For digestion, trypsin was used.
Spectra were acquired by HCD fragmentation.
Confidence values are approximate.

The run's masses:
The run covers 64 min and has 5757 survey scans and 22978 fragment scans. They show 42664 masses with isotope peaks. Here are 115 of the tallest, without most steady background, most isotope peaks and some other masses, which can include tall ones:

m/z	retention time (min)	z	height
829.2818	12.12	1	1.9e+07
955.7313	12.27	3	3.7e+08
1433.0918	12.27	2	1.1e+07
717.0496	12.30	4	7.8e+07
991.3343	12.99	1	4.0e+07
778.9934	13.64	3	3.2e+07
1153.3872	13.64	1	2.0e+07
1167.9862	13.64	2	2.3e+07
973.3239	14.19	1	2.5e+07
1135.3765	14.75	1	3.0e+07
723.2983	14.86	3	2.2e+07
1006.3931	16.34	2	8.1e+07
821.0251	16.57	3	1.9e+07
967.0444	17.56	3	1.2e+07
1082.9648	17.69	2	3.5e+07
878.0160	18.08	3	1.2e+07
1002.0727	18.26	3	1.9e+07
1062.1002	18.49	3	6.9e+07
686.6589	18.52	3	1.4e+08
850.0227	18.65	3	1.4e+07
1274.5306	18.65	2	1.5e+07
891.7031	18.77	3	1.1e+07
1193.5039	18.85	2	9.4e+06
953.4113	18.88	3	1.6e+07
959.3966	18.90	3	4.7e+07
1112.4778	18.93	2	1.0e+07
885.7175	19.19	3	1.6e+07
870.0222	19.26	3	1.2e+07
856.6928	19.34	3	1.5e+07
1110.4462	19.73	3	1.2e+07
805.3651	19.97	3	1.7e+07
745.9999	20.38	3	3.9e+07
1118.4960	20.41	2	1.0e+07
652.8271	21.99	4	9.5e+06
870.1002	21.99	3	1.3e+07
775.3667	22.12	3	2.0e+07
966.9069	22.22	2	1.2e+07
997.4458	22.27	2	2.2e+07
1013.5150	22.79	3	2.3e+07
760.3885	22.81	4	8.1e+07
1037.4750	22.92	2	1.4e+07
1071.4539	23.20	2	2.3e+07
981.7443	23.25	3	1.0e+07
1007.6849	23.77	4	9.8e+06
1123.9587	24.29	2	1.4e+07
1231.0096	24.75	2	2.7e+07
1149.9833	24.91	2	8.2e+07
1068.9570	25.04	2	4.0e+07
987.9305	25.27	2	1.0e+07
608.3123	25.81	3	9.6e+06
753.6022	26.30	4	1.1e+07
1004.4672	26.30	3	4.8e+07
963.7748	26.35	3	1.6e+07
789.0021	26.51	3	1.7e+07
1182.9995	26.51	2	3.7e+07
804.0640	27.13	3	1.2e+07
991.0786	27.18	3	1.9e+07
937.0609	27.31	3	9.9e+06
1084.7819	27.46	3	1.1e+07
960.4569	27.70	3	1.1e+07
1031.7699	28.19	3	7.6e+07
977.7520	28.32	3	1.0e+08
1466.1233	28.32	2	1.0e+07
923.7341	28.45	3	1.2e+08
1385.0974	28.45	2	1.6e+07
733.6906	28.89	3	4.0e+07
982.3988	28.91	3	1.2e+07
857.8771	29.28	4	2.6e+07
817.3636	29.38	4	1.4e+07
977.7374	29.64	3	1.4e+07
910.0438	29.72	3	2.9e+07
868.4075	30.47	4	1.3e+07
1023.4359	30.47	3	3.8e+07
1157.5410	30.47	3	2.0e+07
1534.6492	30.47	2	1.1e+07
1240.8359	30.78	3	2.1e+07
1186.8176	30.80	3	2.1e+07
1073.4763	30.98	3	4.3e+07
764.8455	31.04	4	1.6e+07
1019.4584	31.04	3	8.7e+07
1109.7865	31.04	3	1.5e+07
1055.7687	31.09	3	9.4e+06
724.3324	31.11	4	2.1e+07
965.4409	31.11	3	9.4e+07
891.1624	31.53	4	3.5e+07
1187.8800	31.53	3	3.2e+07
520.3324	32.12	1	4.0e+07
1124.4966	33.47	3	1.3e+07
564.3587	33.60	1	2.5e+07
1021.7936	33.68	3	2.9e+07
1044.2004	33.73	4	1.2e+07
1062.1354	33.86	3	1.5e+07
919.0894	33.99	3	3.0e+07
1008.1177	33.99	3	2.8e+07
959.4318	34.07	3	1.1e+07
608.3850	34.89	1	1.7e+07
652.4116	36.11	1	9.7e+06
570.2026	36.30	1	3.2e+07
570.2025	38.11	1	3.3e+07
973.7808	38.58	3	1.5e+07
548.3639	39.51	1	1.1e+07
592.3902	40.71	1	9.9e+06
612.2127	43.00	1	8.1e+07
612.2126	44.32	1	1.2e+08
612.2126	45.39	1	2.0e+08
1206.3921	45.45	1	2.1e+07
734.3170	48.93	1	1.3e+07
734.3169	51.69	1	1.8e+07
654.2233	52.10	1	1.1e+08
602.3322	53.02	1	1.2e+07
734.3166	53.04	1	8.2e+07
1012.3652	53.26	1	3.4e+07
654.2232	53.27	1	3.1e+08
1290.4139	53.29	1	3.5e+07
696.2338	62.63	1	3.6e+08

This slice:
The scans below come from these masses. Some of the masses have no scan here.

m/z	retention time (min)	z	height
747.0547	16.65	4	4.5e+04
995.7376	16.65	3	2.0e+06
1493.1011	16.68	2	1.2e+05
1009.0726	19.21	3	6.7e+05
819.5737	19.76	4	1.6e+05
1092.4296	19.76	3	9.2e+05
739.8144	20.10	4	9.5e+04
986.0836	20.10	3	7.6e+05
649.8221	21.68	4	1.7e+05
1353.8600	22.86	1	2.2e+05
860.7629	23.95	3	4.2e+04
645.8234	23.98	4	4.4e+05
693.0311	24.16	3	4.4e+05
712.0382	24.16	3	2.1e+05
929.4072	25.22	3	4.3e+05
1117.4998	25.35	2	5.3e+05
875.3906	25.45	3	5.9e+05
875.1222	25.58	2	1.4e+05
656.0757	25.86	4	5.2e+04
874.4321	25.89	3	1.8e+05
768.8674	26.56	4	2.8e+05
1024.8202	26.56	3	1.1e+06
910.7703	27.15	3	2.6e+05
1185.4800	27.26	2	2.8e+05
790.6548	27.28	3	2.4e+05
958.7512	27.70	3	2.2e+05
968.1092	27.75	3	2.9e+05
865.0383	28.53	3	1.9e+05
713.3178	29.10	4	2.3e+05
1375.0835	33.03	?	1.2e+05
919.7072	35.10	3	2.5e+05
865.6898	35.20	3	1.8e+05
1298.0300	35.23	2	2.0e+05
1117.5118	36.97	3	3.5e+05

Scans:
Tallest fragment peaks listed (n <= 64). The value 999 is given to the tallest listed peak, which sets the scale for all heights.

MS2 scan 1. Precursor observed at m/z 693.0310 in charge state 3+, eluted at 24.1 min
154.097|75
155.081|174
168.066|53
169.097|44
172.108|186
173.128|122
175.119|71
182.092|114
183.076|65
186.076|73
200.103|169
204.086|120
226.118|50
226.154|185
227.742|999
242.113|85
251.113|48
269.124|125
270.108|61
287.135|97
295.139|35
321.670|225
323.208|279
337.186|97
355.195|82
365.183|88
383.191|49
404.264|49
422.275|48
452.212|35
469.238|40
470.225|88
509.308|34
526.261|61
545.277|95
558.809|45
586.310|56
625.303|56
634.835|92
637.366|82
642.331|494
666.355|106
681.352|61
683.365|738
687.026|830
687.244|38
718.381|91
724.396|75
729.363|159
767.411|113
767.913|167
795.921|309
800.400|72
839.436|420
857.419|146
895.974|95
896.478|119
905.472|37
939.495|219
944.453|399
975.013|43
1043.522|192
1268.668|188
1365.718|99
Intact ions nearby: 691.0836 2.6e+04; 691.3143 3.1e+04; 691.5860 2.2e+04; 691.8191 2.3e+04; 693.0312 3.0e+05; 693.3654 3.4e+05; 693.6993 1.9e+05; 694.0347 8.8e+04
Assignment: QASISGPAPPKVSGASPGGQQR [99%]
Interpreted peaks:
* 687.03 = precursor-H2O+++
* 683.37 = y14++
* 642.33 = y6
* 839.44 = y18++
* 944.45 = y10
* 795.92 = y17++
* 323.21 = internal PPK
* 321.67 = y6++
* 939.50 = y20++
* 1043.52 = y11
* 1268.67 = y13
* 172.11 = a2
* 226.15 = internal PK
* 155.08 = internal GP
* 200.10 = b2
* 767.91 = y16++ isotope
* 729.36 = y7
* 857.42 = y9
* 269.12 = b3-H2O
* 896.48 = y19++ isotope
* 182.09 = b2-H2O
* 767.41 = y16++
* 666.36 = b15-NH3++
* 1365.72 = y14
* 287.14 = b3
* 895.97 = y19++
* 545.28 = y5
* 634.84 = y13++
* 718.38 = b16++
* 365.18 = y7++
* 470.23 = b5-NH3
* 242.11 = internal SGP
* 355.20 = internal ISGP
* 800.40 = y8
* 175.12 = y1
* 183.08 = b2-NH3
* 526.26 = b6-H2O
* 270.11 = b3-NH3
* 586.31 = y12++
* 625.30 = y6-NH3
* 226.12 = internal GPA
* 383.19 = b4-NH3
* 422.28 = internal PPKV
* 558.81 = b12-NH3++
* 169.10 = internal PA
* 975.01 = y21++
* 469.24 = b5-H2O
* 509.31 = internal PPKVS

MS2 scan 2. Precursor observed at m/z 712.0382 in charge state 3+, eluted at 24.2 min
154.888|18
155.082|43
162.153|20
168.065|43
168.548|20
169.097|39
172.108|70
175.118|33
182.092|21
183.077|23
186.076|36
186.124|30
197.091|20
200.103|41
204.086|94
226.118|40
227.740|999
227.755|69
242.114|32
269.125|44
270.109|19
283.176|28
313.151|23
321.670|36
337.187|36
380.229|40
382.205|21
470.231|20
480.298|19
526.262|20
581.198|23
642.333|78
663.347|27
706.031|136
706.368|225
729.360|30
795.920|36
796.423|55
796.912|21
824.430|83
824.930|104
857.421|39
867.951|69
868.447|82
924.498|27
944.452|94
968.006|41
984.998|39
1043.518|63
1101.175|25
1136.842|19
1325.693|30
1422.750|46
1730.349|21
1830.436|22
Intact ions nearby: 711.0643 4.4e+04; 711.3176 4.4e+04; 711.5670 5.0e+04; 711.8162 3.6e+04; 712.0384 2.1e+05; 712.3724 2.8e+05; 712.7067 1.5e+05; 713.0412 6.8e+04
Relative to scan 1, the neutral mass is about 57.02 Da heavier. Recurring here: scan 1's b2, y1, y6, y6++, y7, y9, y10 and y11. Shifted by that mass, divided by the ion's charge: scan 1's y13 to 1325.69, y13++ to 663.35, y14 to 1422.75, y16++ to 795.92, y17++ to 824.43.
Assignment: QASISGPAPPK(+57.02)VSGASPGGQQR [75%]
Interpreted peaks:
* 706.37 = precursor-NH3+++
* 706.03 = precursor-H2O+++
* 824.93 = y17++ isotope
* 944.45 = y10
* 824.43 = y17++
* 868.45 = y18++ isotope
* 642.33 = y6
* 172.11 = a2
* 867.95 = y18++
* 1043.52 = y11
* 796.42 = y16++ isotope
* 1422.75 = y14
* 269.13 = b3-H2O
* 155.08 = internal GP
* 968.01 = y20++
* 200.10 = b2
* 226.12 = internal GPA
* 380.23 = internal PPK(+57.02)
* 169.10 = internal PA
* 857.42 = y9
* 321.67 = y6++
* 795.92 = y16++
* 175.12 = y1
* 242.11 = internal SGP
* 1325.69 = y13
* 729.36 = y7
* 283.18 = internal PK(+57.02)
* 924.50 = y19++
* 663.35 = y13++
* 183.08 = b2-NH3
* 313.15 = y6-NH3++
* 382.21 = b4-H2O
* 182.09 = b2-H2O
* 470.23 = b5-NH3
* 526.26 = b6-H2O
* 270.11 = b3-NH3

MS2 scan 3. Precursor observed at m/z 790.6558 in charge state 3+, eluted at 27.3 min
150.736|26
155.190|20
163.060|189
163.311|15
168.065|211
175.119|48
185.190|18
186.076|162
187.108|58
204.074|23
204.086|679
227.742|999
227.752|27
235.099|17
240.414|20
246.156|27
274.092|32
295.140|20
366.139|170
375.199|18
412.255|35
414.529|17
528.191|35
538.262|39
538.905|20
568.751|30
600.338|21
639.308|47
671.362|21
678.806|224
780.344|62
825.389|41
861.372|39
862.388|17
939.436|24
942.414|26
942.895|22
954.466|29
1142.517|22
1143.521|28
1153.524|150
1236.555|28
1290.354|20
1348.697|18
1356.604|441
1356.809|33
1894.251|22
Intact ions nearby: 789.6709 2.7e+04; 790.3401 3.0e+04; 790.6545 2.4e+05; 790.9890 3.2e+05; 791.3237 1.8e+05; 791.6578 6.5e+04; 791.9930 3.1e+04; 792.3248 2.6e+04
Assignment: DVN(+1216.42)WTYEAR [90%]
Interpreted peaks:
* 204.09 = oxonium HexNAc
* 1356.60 = Y1
* 678.81 = Y1++
* 168.07 = oxonium HexNAc-2H2O
* 366.14 = oxonium HexHexNAc
* 186.08 = oxonium HexNAc-H2O
* 1153.52 = Y0
* 780.34 = Y2++
* 187.11 = a2
* 175.12 = y1
* 639.31 = y5
* 825.39 = y6
* 538.26 = y4
* 861.37 = Y3++
* 528.19 = oxonium Hex2HexNAc
* 246.16 = y2
* 939.44 = y7
* 375.20 = y3

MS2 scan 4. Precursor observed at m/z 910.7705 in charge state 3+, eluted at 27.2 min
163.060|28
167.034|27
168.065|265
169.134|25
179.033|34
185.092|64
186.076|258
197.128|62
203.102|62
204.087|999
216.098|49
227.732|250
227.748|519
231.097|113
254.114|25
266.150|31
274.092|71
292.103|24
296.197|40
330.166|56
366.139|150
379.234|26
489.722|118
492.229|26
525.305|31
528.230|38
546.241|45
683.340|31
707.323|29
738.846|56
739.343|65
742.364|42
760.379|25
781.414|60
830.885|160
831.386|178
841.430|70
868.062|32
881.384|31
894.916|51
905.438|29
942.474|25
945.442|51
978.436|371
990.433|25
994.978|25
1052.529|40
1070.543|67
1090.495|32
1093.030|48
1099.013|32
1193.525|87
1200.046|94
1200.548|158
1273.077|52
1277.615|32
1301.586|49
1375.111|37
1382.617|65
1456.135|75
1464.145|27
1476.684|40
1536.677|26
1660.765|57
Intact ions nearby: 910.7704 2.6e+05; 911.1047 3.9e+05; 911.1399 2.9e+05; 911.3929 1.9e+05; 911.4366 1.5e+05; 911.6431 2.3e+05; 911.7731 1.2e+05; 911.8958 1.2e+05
Assignment: TEVSEPVVTQPSPSVSQPSSSQSEEK [99%]
Interpreted peaks:
* 978.44 = y9
* 831.39 = y16++ isotope
* 830.89 = y16++
* 489.72 = y9++
* 231.10 = b2
* 1193.53 = y11
* 841.43 = b8
* 1070.54 = b10
* 739.34 = y14++ isotope
* 203.10 = y3++
* 1660.77 = y16
* 330.17 = b3
* 738.85 = y14++
* 894.92 = y17++
* 945.44 = y18++
* 1093.03 = y21++
* 546.24 = b5
* 742.36 = b7
* 1476.68 = y14
* 1052.53 = b10-H2O
* 296.20 = internal PVV
* 528.23 = b5-H2O
* 881.38 = y8
* 525.31 = internal PVVTQ
* 707.32 = y6
* 492.23 = y4
* 994.98 = y19++
* 942.47 = b9

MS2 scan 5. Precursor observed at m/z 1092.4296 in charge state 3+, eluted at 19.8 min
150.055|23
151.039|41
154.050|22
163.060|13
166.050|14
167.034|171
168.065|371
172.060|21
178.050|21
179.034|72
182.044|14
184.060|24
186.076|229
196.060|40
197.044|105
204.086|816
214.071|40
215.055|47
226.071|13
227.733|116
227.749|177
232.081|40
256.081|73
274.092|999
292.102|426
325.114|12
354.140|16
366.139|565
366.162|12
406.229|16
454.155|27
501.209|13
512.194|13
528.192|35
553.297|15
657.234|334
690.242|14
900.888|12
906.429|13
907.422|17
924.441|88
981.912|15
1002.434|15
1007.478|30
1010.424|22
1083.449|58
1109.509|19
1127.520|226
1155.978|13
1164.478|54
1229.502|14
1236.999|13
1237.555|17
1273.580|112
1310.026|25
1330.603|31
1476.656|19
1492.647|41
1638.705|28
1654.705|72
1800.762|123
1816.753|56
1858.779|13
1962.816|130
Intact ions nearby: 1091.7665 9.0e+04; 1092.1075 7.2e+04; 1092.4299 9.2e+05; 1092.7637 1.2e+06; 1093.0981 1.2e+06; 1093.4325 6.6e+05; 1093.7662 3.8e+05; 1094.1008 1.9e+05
Assignment: EQN(+2350.83)FTSAK [90%]
Interpreted peaks:
* 274.09 = oxonium NeuAc-H2O
* 204.09 = oxonium HexNAc
* 366.14 = oxonium HexHexNAc
* 292.10 = oxonium NeuAc
* 168.07 = oxonium HexNAc-2H2O
* 657.23 = oxonium HexHexNAcNeuAc
* 186.08 = oxonium HexNAc-H2O
* 1127.52 = Y1
* 1273.58 = Y1+Fuc
* 924.44 = Y0
* 1654.71 = Y4
* 1816.75 = Y5
* 1492.65 = Y3
* 528.19 = oxonium Hex2HexNAc
* 1330.60 = Y2
* 1476.66 = Y2+Fuc
* 406.23 = y4
* 354.14 = b3-H2O
* 553.30 = y5
* 512.19 = oxonium HexHexNAcFuc
* 501.21 = b4-H2O

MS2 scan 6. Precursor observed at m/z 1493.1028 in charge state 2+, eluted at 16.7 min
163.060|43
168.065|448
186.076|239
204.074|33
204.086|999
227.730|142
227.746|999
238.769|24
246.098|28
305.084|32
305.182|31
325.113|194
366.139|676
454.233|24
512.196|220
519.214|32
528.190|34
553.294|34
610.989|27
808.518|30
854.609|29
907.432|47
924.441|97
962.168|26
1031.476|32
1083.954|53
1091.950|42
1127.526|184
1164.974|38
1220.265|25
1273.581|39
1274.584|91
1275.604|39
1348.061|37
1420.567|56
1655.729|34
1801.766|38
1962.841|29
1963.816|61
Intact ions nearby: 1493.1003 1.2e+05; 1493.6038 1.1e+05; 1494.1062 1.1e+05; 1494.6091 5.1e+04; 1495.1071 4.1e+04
Assignment: EQNFTSAK plus an N-glycan near 2061 Da; its composition is open [90%]
Interpreted peaks:
* 204.09 = oxonium HexNAc
* 366.14 = oxonium HexHexNAc
* 168.07 = oxonium HexNAc-2H2O
* 186.08 = oxonium HexNAc-H2O
* 512.20 = oxonium HexHexNAcFuc
* 1127.53 = Y1
* 924.44 = Y0
* 1273.58 = Y1+Fuc
* 528.19 = oxonium Hex2HexNAc
* 553.29 = y5
* 519.21 = b4
* 305.18 = y3

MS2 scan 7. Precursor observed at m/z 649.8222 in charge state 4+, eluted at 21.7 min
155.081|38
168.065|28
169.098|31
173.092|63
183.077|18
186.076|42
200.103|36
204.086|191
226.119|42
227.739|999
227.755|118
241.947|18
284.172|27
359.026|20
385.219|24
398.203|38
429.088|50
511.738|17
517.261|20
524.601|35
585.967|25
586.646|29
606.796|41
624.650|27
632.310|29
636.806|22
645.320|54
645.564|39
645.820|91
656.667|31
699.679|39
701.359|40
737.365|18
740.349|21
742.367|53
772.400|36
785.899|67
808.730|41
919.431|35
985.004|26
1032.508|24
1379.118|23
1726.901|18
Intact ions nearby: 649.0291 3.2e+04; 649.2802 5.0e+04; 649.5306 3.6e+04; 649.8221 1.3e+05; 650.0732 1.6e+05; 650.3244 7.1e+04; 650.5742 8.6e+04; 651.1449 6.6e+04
Assignment: ATAQQEPDGKPASSPVIM(+15.99)ASQTTHK [99%]
Interpreted peaks:
* 645.82 = precursor-NH3++++ isotope
* 785.90 = y15++
* 173.09 = b2
* 645.32 = precursor-H2O++++
* 742.37 = y21+++
* 226.12 = b3-H2O
* 808.73 = y23+++
* 701.36 = y6
* 645.56 = precursor-NH3++++
* 699.68 = y20+++
* 398.20 = internal PDGK
* 155.08 = b2-H2O
* 772.40 = y7
* 919.43 = y8
* 656.67 = y19+++
* 284.17 = y2
* 585.97 = y17+++
* 385.22 = y3
* 1032.51 = y9
* 737.37 = y14++

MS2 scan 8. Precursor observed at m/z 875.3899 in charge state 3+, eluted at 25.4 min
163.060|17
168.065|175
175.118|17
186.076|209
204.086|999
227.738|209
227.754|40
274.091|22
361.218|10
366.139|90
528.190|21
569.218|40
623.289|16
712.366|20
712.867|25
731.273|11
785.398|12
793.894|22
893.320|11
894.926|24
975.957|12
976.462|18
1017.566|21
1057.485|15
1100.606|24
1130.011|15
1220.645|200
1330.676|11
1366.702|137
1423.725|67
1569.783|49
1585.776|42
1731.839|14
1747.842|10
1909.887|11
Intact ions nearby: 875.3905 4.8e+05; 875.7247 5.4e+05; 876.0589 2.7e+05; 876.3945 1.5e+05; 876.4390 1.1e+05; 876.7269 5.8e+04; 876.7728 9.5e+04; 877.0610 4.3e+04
Assignment: AN(+1606.59)STGILSVR [90%]
Interpreted peaks:
* 204.09 = oxonium HexNAc
* 186.08 = oxonium HexNAc-H2O
* 1220.65 = Y1
* 168.07 = oxonium HexNAc-2H2O
* 1366.70 = Y1+Fuc
* 366.14 = oxonium HexHexNAc
* 1423.73 = Y2
* 1569.78 = Y2+Fuc
* 1585.78 = Y3
* 712.87 = Y2++ isotope
* 528.19 = oxonium Hex2HexNAc
* 1017.57 = Y0
* 712.37 = Y2++
* 175.12 = y1
* 785.40 = Y2+Fuc++
* 1909.89 = Y5
* 361.22 = y3
* 1747.84 = Y4

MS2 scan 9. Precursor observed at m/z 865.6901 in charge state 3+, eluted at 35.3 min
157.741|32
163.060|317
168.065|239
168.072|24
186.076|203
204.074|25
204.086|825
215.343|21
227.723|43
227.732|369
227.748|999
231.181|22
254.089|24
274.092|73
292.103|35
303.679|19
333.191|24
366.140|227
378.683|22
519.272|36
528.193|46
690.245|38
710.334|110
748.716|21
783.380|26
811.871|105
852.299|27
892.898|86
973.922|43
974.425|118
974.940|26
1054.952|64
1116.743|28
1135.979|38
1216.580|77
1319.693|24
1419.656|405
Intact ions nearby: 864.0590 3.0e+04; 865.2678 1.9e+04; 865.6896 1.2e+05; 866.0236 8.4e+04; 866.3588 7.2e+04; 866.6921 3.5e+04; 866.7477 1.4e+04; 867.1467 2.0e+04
Assignment: GYNVTYWWK with an N-glycan of about 1378 Da, composition not settled [90%]
Interpreted peaks:
* 204.09 = oxonium HexNAc
* 1419.66 = Y1
* 168.07 = oxonium HexNAc-2H2O
* 366.14 = oxonium HexHexNAc
* 186.08 = oxonium HexNAc-H2O
* 710.33 = Y1++
* 811.87 = Y2++
* 892.90 = Y3++
* 1216.58 = Y0
* 1054.95 = Y5++
* 528.19 = oxonium Hex2HexNAc
* 973.92 = Y4++
* 519.27 = y3
* 783.38 = y5
* 333.19 = y2

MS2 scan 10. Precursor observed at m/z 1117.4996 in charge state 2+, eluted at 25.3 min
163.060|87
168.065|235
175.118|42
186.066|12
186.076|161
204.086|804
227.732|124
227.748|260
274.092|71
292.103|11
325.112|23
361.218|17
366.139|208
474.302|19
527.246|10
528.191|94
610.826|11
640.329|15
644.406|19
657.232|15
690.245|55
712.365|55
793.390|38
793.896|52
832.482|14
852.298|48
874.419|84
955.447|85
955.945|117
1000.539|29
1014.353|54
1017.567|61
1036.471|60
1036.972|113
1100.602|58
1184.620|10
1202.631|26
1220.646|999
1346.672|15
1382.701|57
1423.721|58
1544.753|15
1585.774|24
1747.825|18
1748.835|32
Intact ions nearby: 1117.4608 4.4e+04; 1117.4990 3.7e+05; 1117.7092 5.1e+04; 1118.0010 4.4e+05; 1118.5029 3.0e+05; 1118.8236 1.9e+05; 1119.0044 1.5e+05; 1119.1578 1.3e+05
Assignment: ANSTGILSVR, glycosylated (about 1216 Da of glycan, composition uncertain) [90%]
Interpreted peaks:
* 1220.65 = Y1
* 204.09 = oxonium HexNAc
* 168.07 = oxonium HexNAc-2H2O
* 366.14 = oxonium HexHexNAc
* 186.08 = oxonium HexNAc-H2O
* 955.95 = Y5++ isotope
* 528.19 = oxonium Hex2HexNAc
* 955.45 = Y5++
* 874.42 = Y4++
* 1017.57 = Y0
* 1423.72 = Y2
* 712.37 = Y2++
* 793.90 = Y3++ isotope
* 175.12 = y1
* 793.39 = Y3++
* 1748.84 = Y4 isotope
* 1585.77 = Y3
* 474.30 = y4
* 644.41 = y6
* 1747.83 = Y4
* 361.22 = y3
* 640.33 = b7-NH3
* 832.48 = y8
* 610.83 = Y1++
* 527.25 = b6-NH3

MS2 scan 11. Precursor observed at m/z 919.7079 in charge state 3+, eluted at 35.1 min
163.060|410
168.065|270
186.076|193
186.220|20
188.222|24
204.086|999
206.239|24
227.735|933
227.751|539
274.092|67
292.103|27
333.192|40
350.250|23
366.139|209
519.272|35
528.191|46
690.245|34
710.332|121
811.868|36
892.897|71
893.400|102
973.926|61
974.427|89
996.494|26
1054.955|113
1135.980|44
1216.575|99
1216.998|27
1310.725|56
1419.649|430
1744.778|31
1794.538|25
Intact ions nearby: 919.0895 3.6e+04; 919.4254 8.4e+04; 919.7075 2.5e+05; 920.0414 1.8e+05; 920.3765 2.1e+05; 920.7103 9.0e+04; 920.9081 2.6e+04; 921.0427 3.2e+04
Assignment: GYNVTYWWK carrying about 1541 Da of N-glycan of unsettled composition [90%]
Interpreted peaks:
* 204.09 = oxonium HexNAc
* 1419.65 = Y1
* 168.07 = oxonium HexNAc-2H2O
* 366.14 = oxonium HexHexNAc
* 186.08 = oxonium HexNAc-H2O
* 710.33 = Y1++
* 1054.96 = Y5++
* 893.40 = Y3++ isotope
* 1216.58 = Y0
* 974.43 = Y4++ isotope
* 892.90 = Y3++
* 973.93 = Y4++
* 528.19 = oxonium Hex2HexNAc
* 333.19 = y2
* 811.87 = Y2++
* 519.27 = y3
* 996.49 = y7

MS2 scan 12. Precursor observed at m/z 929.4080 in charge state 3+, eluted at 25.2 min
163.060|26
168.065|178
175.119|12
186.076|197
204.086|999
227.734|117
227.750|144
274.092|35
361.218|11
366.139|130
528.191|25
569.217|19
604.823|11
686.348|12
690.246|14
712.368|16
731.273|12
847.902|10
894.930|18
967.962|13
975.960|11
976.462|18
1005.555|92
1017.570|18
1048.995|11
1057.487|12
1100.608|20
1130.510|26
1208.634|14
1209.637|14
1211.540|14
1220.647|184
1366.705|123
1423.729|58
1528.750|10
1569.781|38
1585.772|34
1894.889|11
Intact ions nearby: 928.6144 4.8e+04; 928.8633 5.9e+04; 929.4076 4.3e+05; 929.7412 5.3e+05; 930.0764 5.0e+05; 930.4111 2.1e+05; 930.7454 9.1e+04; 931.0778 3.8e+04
Assignment: AN(+1768.64)STGILSVR [90%]
Interpreted peaks:
* 204.09 = oxonium HexNAc
* 186.08 = oxonium HexNAc-H2O
* 1220.65 = Y1
* 168.07 = oxonium HexNAc-2H2O
* 366.14 = oxonium HexHexNAc
* 1366.71 = Y1+Fuc
* 1423.73 = Y2
* 1569.78 = Y2+Fuc
* 1585.77 = Y3
* 528.19 = oxonium Hex2HexNAc
* 1017.57 = Y0
* 712.37 = Y2++
* 175.12 = y1
* 361.22 = y3

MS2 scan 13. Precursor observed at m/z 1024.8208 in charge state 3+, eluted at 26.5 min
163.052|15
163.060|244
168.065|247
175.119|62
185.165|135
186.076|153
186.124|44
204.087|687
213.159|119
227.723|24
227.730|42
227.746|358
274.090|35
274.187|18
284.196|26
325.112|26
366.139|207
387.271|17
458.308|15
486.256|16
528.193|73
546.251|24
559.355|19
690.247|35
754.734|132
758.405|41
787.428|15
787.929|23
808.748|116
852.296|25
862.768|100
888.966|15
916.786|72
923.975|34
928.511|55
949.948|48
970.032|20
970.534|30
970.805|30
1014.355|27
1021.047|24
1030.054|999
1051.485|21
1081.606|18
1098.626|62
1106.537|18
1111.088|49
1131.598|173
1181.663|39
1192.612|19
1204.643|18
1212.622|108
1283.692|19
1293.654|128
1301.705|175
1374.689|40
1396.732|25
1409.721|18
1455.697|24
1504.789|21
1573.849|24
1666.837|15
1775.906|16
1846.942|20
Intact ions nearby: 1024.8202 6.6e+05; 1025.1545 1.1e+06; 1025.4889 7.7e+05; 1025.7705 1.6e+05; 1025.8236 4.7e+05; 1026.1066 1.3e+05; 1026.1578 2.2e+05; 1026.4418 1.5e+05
Assignment: IVASDSGKPSLNQTALVR, glycosylated (about 1216 Da of glycan, composition uncertain) [90%]
Interpreted peaks:
* 1030.05 = Y1++
* 204.09 = oxonium HexNAc
* 168.07 = oxonium HexNAc-2H2O
* 366.14 = oxonium HexHexNAc
* 1131.60 = Y2++
* 186.08 = oxonium HexNAc-H2O
* 185.17 = a2
* 754.73 = Y2+++
* 1293.65 = Y4++
* 213.16 = b2
* 808.75 = Y3+++
* 1212.62 = Y3++
* 862.77 = Y4+++
* 528.19 = oxonium Hex2HexNAc
* 916.79 = Y5+++
* 1098.63 = y10
* 175.12 = y1
* 928.51 = Y0++
* 186.12 = internal GK
* 758.41 = b8
* 284.20 = b3
* 559.36 = y5
* 1081.61 = y10-NH3
* 274.19 = y2
* 387.27 = y3
* 486.26 = b5
* 458.31 = y4

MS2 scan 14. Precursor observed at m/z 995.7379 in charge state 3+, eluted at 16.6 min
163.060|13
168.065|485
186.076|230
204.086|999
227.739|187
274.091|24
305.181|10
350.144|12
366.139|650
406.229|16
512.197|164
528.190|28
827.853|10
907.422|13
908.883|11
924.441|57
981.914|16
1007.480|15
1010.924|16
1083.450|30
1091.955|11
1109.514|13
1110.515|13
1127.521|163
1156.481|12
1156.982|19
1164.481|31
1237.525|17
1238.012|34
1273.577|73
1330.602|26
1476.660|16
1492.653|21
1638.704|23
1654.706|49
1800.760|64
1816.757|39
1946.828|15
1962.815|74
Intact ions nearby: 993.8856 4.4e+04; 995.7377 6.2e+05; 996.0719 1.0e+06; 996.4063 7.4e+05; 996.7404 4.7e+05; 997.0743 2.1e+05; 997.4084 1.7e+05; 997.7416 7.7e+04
Assignment: EQNFTSAK plus an N-glycan near 2061 Da; its composition is open [90%]
Interpreted peaks:
* 204.09 = oxonium HexNAc
* 366.14 = oxonium HexHexNAc
* 168.07 = oxonium HexNAc-2H2O
* 186.08 = oxonium HexNAc-H2O
* 512.20 = oxonium HexHexNAcFuc
* 1127.52 = Y1
* 1273.58 = Y1+Fuc
* 924.44 = Y0
* 1654.71 = Y4
* 1816.76 = Y5
* 528.19 = oxonium Hex2HexNAc
* 1330.60 = Y2
* 1492.65 = Y3
* 1476.66 = Y2+Fuc
* 406.23 = y4
* 908.88 = Y5++
* 827.85 = Y4++
* 305.18 = y3

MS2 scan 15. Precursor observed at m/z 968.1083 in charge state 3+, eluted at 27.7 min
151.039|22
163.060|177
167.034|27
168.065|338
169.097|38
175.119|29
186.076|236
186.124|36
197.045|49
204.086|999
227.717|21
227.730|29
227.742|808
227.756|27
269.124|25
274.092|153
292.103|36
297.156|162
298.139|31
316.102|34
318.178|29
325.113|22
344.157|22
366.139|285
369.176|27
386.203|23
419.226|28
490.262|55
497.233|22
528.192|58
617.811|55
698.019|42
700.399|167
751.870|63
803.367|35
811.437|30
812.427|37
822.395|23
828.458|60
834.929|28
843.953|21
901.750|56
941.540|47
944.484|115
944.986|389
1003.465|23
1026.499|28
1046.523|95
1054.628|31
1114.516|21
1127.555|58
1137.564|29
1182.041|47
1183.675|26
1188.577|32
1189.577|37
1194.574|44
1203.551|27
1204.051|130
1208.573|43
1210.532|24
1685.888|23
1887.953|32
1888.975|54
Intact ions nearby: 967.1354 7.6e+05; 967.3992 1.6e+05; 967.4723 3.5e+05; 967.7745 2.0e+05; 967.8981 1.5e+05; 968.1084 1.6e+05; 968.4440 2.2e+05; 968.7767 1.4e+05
Assignment: not identified

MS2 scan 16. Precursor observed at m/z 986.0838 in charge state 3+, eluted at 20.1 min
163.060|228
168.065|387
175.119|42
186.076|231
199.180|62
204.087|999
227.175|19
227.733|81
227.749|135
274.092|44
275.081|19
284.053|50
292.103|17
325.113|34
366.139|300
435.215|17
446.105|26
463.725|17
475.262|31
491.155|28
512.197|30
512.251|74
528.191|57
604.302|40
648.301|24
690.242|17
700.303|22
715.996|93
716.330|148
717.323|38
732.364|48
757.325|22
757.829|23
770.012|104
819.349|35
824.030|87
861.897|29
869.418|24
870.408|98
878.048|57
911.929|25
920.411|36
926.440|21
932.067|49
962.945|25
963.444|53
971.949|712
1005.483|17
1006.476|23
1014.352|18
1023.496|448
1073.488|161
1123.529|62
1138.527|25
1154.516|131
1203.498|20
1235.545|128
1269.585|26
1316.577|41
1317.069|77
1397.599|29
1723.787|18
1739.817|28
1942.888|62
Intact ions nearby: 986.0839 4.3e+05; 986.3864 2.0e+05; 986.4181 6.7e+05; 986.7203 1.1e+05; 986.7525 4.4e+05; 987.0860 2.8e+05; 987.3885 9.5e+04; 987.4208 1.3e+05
Assignment: IINC(+57.02)TDPGHQENSVR plus an N-glycan near 1216 Da; its composition is open [90%]
Interpreted peaks:
* 204.09 = oxonium HexNAc
* 971.95 = Y1++
* 1023.50 = y9
* 168.07 = oxonium HexNAc-2H2O
* 366.14 = oxonium HexHexNAc
* 186.08 = oxonium HexNAc-H2O
* 1073.49 = Y2++
* 716.33 = Y2+++ isotope
* 1154.52 = Y3++
* 1235.55 = Y4++
* 770.01 = Y3+++
* 870.41 = Y0++
* 716.00 = Y2+++
* 824.03 = Y4+++
* 1317.07 = Y5++ isotope
* 512.25 = y9++
* 199.18 = a2
* 1942.89 = Y1
* 878.05 = Y5+++
* 528.19 = oxonium Hex2HexNAc
* 732.36 = y6
* 175.12 = y1
* 1316.58 = Y5++
* 604.30 = y5
* 717.32 = b6
* 475.26 = y4
* 491.16 = internal NC(+57.02)TD
* 1739.82 = Y0
* 1138.53 = y10
* 869.42 = y7
* 648.30 = Y1+++
* 757.83 = y13++ isotope
* 1006.48 = y9-NH3
* 757.33 = y13++
* 700.30 = y12++
* 926.44 = y8
* 275.08 = internal NC(+57.02)
* 227.18 = b2
* 435.22 = y7++
* 463.73 = y8++
* 1005.48 = y9-H2O

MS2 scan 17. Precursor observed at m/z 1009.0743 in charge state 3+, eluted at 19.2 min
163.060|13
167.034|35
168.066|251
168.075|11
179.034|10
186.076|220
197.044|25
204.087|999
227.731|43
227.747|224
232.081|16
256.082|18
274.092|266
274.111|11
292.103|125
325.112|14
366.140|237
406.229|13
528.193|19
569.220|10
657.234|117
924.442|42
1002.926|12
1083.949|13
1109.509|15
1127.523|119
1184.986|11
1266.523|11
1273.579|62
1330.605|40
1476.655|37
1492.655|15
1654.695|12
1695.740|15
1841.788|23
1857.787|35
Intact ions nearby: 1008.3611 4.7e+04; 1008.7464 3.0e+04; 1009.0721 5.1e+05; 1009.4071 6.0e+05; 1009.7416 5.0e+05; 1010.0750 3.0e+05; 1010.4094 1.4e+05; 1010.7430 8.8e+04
Assignment: no reliable match

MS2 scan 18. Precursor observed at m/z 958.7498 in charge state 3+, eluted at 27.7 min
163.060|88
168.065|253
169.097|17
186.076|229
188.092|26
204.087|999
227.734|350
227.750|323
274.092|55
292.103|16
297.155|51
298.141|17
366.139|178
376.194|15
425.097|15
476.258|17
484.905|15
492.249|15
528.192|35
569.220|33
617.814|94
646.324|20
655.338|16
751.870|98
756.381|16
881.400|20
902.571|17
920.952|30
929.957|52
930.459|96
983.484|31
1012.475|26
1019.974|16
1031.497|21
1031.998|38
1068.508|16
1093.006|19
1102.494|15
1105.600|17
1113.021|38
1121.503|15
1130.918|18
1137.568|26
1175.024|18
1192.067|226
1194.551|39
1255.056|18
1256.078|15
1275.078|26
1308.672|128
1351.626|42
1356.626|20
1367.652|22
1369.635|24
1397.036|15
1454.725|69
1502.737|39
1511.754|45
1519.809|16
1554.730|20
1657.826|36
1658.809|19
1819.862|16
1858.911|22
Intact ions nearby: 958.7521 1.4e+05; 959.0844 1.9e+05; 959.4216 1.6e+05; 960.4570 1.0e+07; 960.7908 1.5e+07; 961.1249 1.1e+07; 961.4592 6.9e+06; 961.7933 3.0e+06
Assignment: NPNLSADWLRLAC(+57.02)S with an N-glycan of about 1257 Da, composition not settled [90%]
Interpreted peaks:
* 204.09 = oxonium HexNAc
* 168.07 = oxonium HexNAc-2H2O
* 186.08 = oxonium HexNAc-H2O
* 366.14 = oxonium HexHexNAc
* 751.87 = y13++
* 1511.75 = b13
* 1502.74 = y13
* 528.19 = oxonium Hex2HexNAc
* 646.32 = y11++
* 1093.01 = Y3++
* 1255.06 = Y5++
* 756.38 = b13++
* 1819.86 = Y1

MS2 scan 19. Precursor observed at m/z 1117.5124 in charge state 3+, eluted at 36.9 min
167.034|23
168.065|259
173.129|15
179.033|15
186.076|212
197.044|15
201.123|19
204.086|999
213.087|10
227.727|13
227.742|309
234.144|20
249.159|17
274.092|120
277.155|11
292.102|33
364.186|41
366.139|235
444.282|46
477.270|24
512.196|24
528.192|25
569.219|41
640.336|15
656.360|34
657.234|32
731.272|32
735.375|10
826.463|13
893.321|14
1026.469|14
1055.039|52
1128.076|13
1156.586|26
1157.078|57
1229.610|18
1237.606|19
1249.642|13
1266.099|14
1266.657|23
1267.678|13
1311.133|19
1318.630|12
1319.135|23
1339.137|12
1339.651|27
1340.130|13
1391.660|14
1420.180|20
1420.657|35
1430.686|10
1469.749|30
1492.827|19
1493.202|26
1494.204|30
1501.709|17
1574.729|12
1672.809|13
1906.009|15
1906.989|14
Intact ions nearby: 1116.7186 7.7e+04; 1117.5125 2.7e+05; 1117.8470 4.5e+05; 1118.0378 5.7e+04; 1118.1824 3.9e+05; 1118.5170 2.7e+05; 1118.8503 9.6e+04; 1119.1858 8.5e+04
Assignment: TVYLYPNQTGLPDPLSK plus an N-glycan near 1445 Da; its composition is open [90%]
Interpreted peaks:
* 204.09 = oxonium HexNAc
* 168.07 = oxonium HexNAc-2H2O
* 366.14 = oxonium HexHexNAc
* 186.08 = oxonium HexNAc-H2O
* 1157.08 = Y2++ isotope
* 1055.04 = Y1++
* 444.28 = y4
* 364.19 = b3
* 656.36 = y6
* 1156.59 = Y2++
* 528.19 = oxonium Hex2HexNAc
* 512.20 = oxonium HexHexNAcFuc
* 477.27 = b4
* 1266.66 = y12
* 1319.14 = Y4++ isotope
* 234.14 = y2
* 201.12 = b2
* 1237.61 = Y3++
* 1229.61 = Y2+Fuc++
* 249.16 = internal YL-CO
* 173.13 = a2
* 640.34 = b5
* 826.46 = y8
* 1249.64 = y12-NH3
* 1128.08 = Y1+Fuc++
* 1318.63 = Y4++
* 277.16 = internal YL
* 213.09 = internal PD

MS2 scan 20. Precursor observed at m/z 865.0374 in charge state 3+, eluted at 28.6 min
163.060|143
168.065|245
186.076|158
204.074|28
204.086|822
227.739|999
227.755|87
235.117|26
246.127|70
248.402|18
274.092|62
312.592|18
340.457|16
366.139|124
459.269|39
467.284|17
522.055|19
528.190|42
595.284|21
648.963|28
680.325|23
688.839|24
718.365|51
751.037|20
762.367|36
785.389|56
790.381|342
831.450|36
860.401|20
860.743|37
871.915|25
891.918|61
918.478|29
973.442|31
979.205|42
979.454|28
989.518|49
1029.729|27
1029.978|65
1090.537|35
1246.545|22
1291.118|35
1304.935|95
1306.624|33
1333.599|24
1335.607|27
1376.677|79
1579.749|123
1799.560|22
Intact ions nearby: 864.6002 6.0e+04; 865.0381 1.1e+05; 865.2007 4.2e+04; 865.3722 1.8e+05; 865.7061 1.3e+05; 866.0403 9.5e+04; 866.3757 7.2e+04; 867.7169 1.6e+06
Assignment: C(+57.02)LN(+1216.42)ASLC(+57.02)VGGVAR [90%]
Interpreted peaks:
* 204.09 = oxonium HexNAc
* 790.38 = Y1++
* 168.07 = oxonium HexNAc-2H2O
* 186.08 = oxonium HexNAc-H2O
* 366.14 = oxonium HexHexNAc
* 1579.75 = Y1
* 1376.68 = Y0
* 246.13 = a2
* 891.92 = Y2++
* 718.37 = y7
* 989.52 = y10
* 528.19 = oxonium Hex2HexNAc
* 459.27 = y5
* 831.45 = y8
* 918.48 = y9
* 648.96 = Y3+++
* 688.84 = Y0++

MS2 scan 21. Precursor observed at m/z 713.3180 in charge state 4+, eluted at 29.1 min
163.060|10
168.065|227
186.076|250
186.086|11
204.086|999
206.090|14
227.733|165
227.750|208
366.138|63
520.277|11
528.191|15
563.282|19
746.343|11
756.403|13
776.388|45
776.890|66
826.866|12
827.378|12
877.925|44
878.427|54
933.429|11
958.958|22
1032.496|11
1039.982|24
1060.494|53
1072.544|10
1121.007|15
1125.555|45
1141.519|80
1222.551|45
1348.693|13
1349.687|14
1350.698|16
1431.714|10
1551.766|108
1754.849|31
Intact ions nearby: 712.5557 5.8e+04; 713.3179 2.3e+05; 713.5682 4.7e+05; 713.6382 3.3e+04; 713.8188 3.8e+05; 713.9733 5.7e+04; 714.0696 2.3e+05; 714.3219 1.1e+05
Assignment: TN(+1501.56)YTLHVIEMK [90%]
Interpreted peaks:
* 204.09 = oxonium HexNAc
* 186.08 = oxonium HexNAc-H2O
* 168.07 = oxonium HexNAc-2H2O
* 1551.77 = Y1
* 776.89 = Y1++ isotope
* 366.14 = oxonium HexHexNAc
* 878.43 = Y2++ isotope
* 776.39 = Y1++
* 877.93 = Y2++
* 1754.85 = Y2
* 1039.98 = Y4++
* 958.96 = Y3++
* 1350.70 = Y0 2nd isotope
* 528.19 = oxonium Hex2HexNAc
* 1121.01 = Y5++
* 1349.69 = Y0 isotope
* 1348.69 = Y0
* 756.40 = y6
* 520.28 = y4

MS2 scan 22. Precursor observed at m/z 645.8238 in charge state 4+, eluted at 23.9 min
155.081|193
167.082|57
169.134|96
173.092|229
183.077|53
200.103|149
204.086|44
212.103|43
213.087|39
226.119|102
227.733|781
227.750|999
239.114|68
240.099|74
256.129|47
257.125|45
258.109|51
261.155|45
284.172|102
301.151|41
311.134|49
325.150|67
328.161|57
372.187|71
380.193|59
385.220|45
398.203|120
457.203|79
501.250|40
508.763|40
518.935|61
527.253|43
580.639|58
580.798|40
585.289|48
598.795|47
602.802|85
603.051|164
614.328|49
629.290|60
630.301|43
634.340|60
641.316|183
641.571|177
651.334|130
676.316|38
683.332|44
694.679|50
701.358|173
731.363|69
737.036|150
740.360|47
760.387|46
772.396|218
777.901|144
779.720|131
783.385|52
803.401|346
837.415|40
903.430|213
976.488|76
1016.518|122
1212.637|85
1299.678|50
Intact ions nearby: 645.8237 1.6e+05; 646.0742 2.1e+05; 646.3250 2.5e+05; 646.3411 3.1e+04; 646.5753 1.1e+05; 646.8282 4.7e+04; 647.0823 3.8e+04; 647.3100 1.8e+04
Relative to scan 7, this peptide measures about 15.99 Da lighter. Recurring here: scan 7's b2, y2, y3, y6 and y7. Shifted by that mass, divided by the ion's charge: scan 7's y8 to 903.43, y9 to 1016.52, y15++ to 777.90, y17+++ to 580.64, y19+++ to 651.33.
Assignment: ATAQQEPDGKPASSPVIMASQTTHK [99%]
Interpreted peaks:
* 803.40 = y23+++
* 173.09 = b2
* 772.40 = y7
* 903.43 = y8
* 155.08 = b2-H2O
* 641.57 = precursor-NH3++++
* 701.36 = y6
* 603.05 = y23++++ isotope
* 737.04 = y21+++
* 200.10 = internal AQ
* 777.90 = y15++
* 779.72 = y22+++
* 651.33 = y19+++
* 1016.52 = y9
* 398.20 = internal PDGK
* 226.12 = b3-H2O
* 284.17 = y2
* 1212.64 = y11
* 602.80 = y23++++
* 457.20 = internal AQQE
* 240.10 = internal QE-H2O
* 372.19 = b4
* 239.11 = internal TH
* 518.94 = y15+++
* 629.29 = b6
* 580.64 = y17+++
* 328.16 = internal AQQ
* 258.11 = internal QE
* 1299.68 = y12
* 614.33 = y5
* 256.13 = internal PAS
* 385.22 = y3
* 257.13 = internal QQ
* 301.15 = internal TAQ
* 508.76 = y9++
* 213.09 = internal PD
* 676.32 = b14-NH3++

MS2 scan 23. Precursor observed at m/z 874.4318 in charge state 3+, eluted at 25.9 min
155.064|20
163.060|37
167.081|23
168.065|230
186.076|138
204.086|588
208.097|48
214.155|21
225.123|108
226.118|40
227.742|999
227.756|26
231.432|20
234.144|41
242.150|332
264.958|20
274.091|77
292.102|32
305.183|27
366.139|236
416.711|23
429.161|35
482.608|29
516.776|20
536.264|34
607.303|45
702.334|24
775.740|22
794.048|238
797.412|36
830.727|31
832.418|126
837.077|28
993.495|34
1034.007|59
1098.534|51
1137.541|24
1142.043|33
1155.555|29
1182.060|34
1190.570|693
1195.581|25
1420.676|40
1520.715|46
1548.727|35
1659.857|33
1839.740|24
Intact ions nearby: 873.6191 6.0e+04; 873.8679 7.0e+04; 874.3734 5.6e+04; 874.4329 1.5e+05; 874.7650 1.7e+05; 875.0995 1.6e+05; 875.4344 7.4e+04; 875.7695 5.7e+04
Assignment: IQPSEDIVRPENGPEQPQAGSSASK [90%]
Interpreted peaks:
* 1190.57 = y23++
* 242.15 = b2
* 794.05 = y23+++
* 832.42 = y9
* 225.12 = b2-NH3
* 1034.01 = y20++
* 1098.53 = y21++
* 607.30 = y7
* 234.14 = y2
* 429.16 = internal PSED
* 1182.06 = y23-NH3++
* 536.26 = y6
* 1142.04 = y22++
* 305.18 = y3
* 416.71 = y9++
* 214.16 = a2

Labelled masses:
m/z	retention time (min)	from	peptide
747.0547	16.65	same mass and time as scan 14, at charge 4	EQNFTSAK plus an N-glycan near 2061 Da; its composition is open
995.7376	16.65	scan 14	EQNFTSAK with an N-glycan of about 2061 Da, composition not settled
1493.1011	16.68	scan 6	EQNFTSAK with an N-glycan of about 2061 Da, composition not settled
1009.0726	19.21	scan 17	unlabelled
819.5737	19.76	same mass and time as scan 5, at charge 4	EQN(+2350.83)FTSAK
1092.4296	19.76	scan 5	EQN(+2350.83)FTSAK
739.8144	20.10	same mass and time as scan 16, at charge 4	IINC(+57.02)TDPGHQENSVR carrying about 1216 Da of N-glycan of unsettled composition
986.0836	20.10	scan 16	IINC(+57.02)TDPGHQENSVR, glycosylated (about 1216 Da of glycan, composition uncertain)
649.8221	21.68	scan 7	ATAQQEPDGKPASSPVIM(+15.99)ASQTTHK
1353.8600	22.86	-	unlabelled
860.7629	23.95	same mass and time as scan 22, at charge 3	ATAQQEPDGKPASSPVIMASQTTHK
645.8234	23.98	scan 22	ATAQQEPDGKPASSPVIMASQTTHK
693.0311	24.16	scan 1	QASISGPAPPKVSGASPGGQQR
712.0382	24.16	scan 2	QASISGPAPPK(+57.02)VSGASPGGQQR (uncertain)
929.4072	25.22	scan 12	AN(+1768.64)STGILSVR
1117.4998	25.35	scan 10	ANSTGILSVR plus an N-glycan near 1216 Da; its composition is open
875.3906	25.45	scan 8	AN(+1606.59)STGILSVR
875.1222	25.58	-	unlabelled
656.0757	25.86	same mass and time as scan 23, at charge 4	IQPSEDIVRPENGPEQPQAGSSASK
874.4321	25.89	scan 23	IQPSEDIVRPENGPEQPQAGSSASK
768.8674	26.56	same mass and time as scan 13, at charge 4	IVASDSGKPSLNQTALVR, glycosylated (about 1216 Da of glycan, composition uncertain)
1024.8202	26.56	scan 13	IVASDSGKPSLNQTALVR with an N-glycan of about 1216 Da, composition not settled
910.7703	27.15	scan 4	TEVSEPVVTQPSPSVSQPSSSQSEEK
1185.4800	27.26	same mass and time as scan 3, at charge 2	DVN(+1216.42)WTYEAR
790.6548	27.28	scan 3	DVN(+1216.42)WTYEAR
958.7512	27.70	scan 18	NPNLSADWLRLAC(+57.02)S plus an N-glycan near 1257 Da; its composition is open
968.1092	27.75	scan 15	unlabelled
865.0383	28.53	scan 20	C(+57.02)LN(+1216.42)ASLC(+57.02)VGGVAR
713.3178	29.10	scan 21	TN(+1501.56)YTLHVIEMK
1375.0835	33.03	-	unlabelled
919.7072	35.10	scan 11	GYNVTYWWK carrying about 1541 Da of N-glycan of unsettled composition
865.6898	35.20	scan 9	GYNVTYWWK, glycosylated (about 1378 Da of glycan, composition uncertain)
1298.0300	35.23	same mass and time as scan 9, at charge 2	GYNVTYWWK carrying about 1378 Da of N-glycan of unsettled composition
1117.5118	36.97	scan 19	TVYLYPNQTGLPDPLSK plus an N-glycan near 1445 Da; its composition is open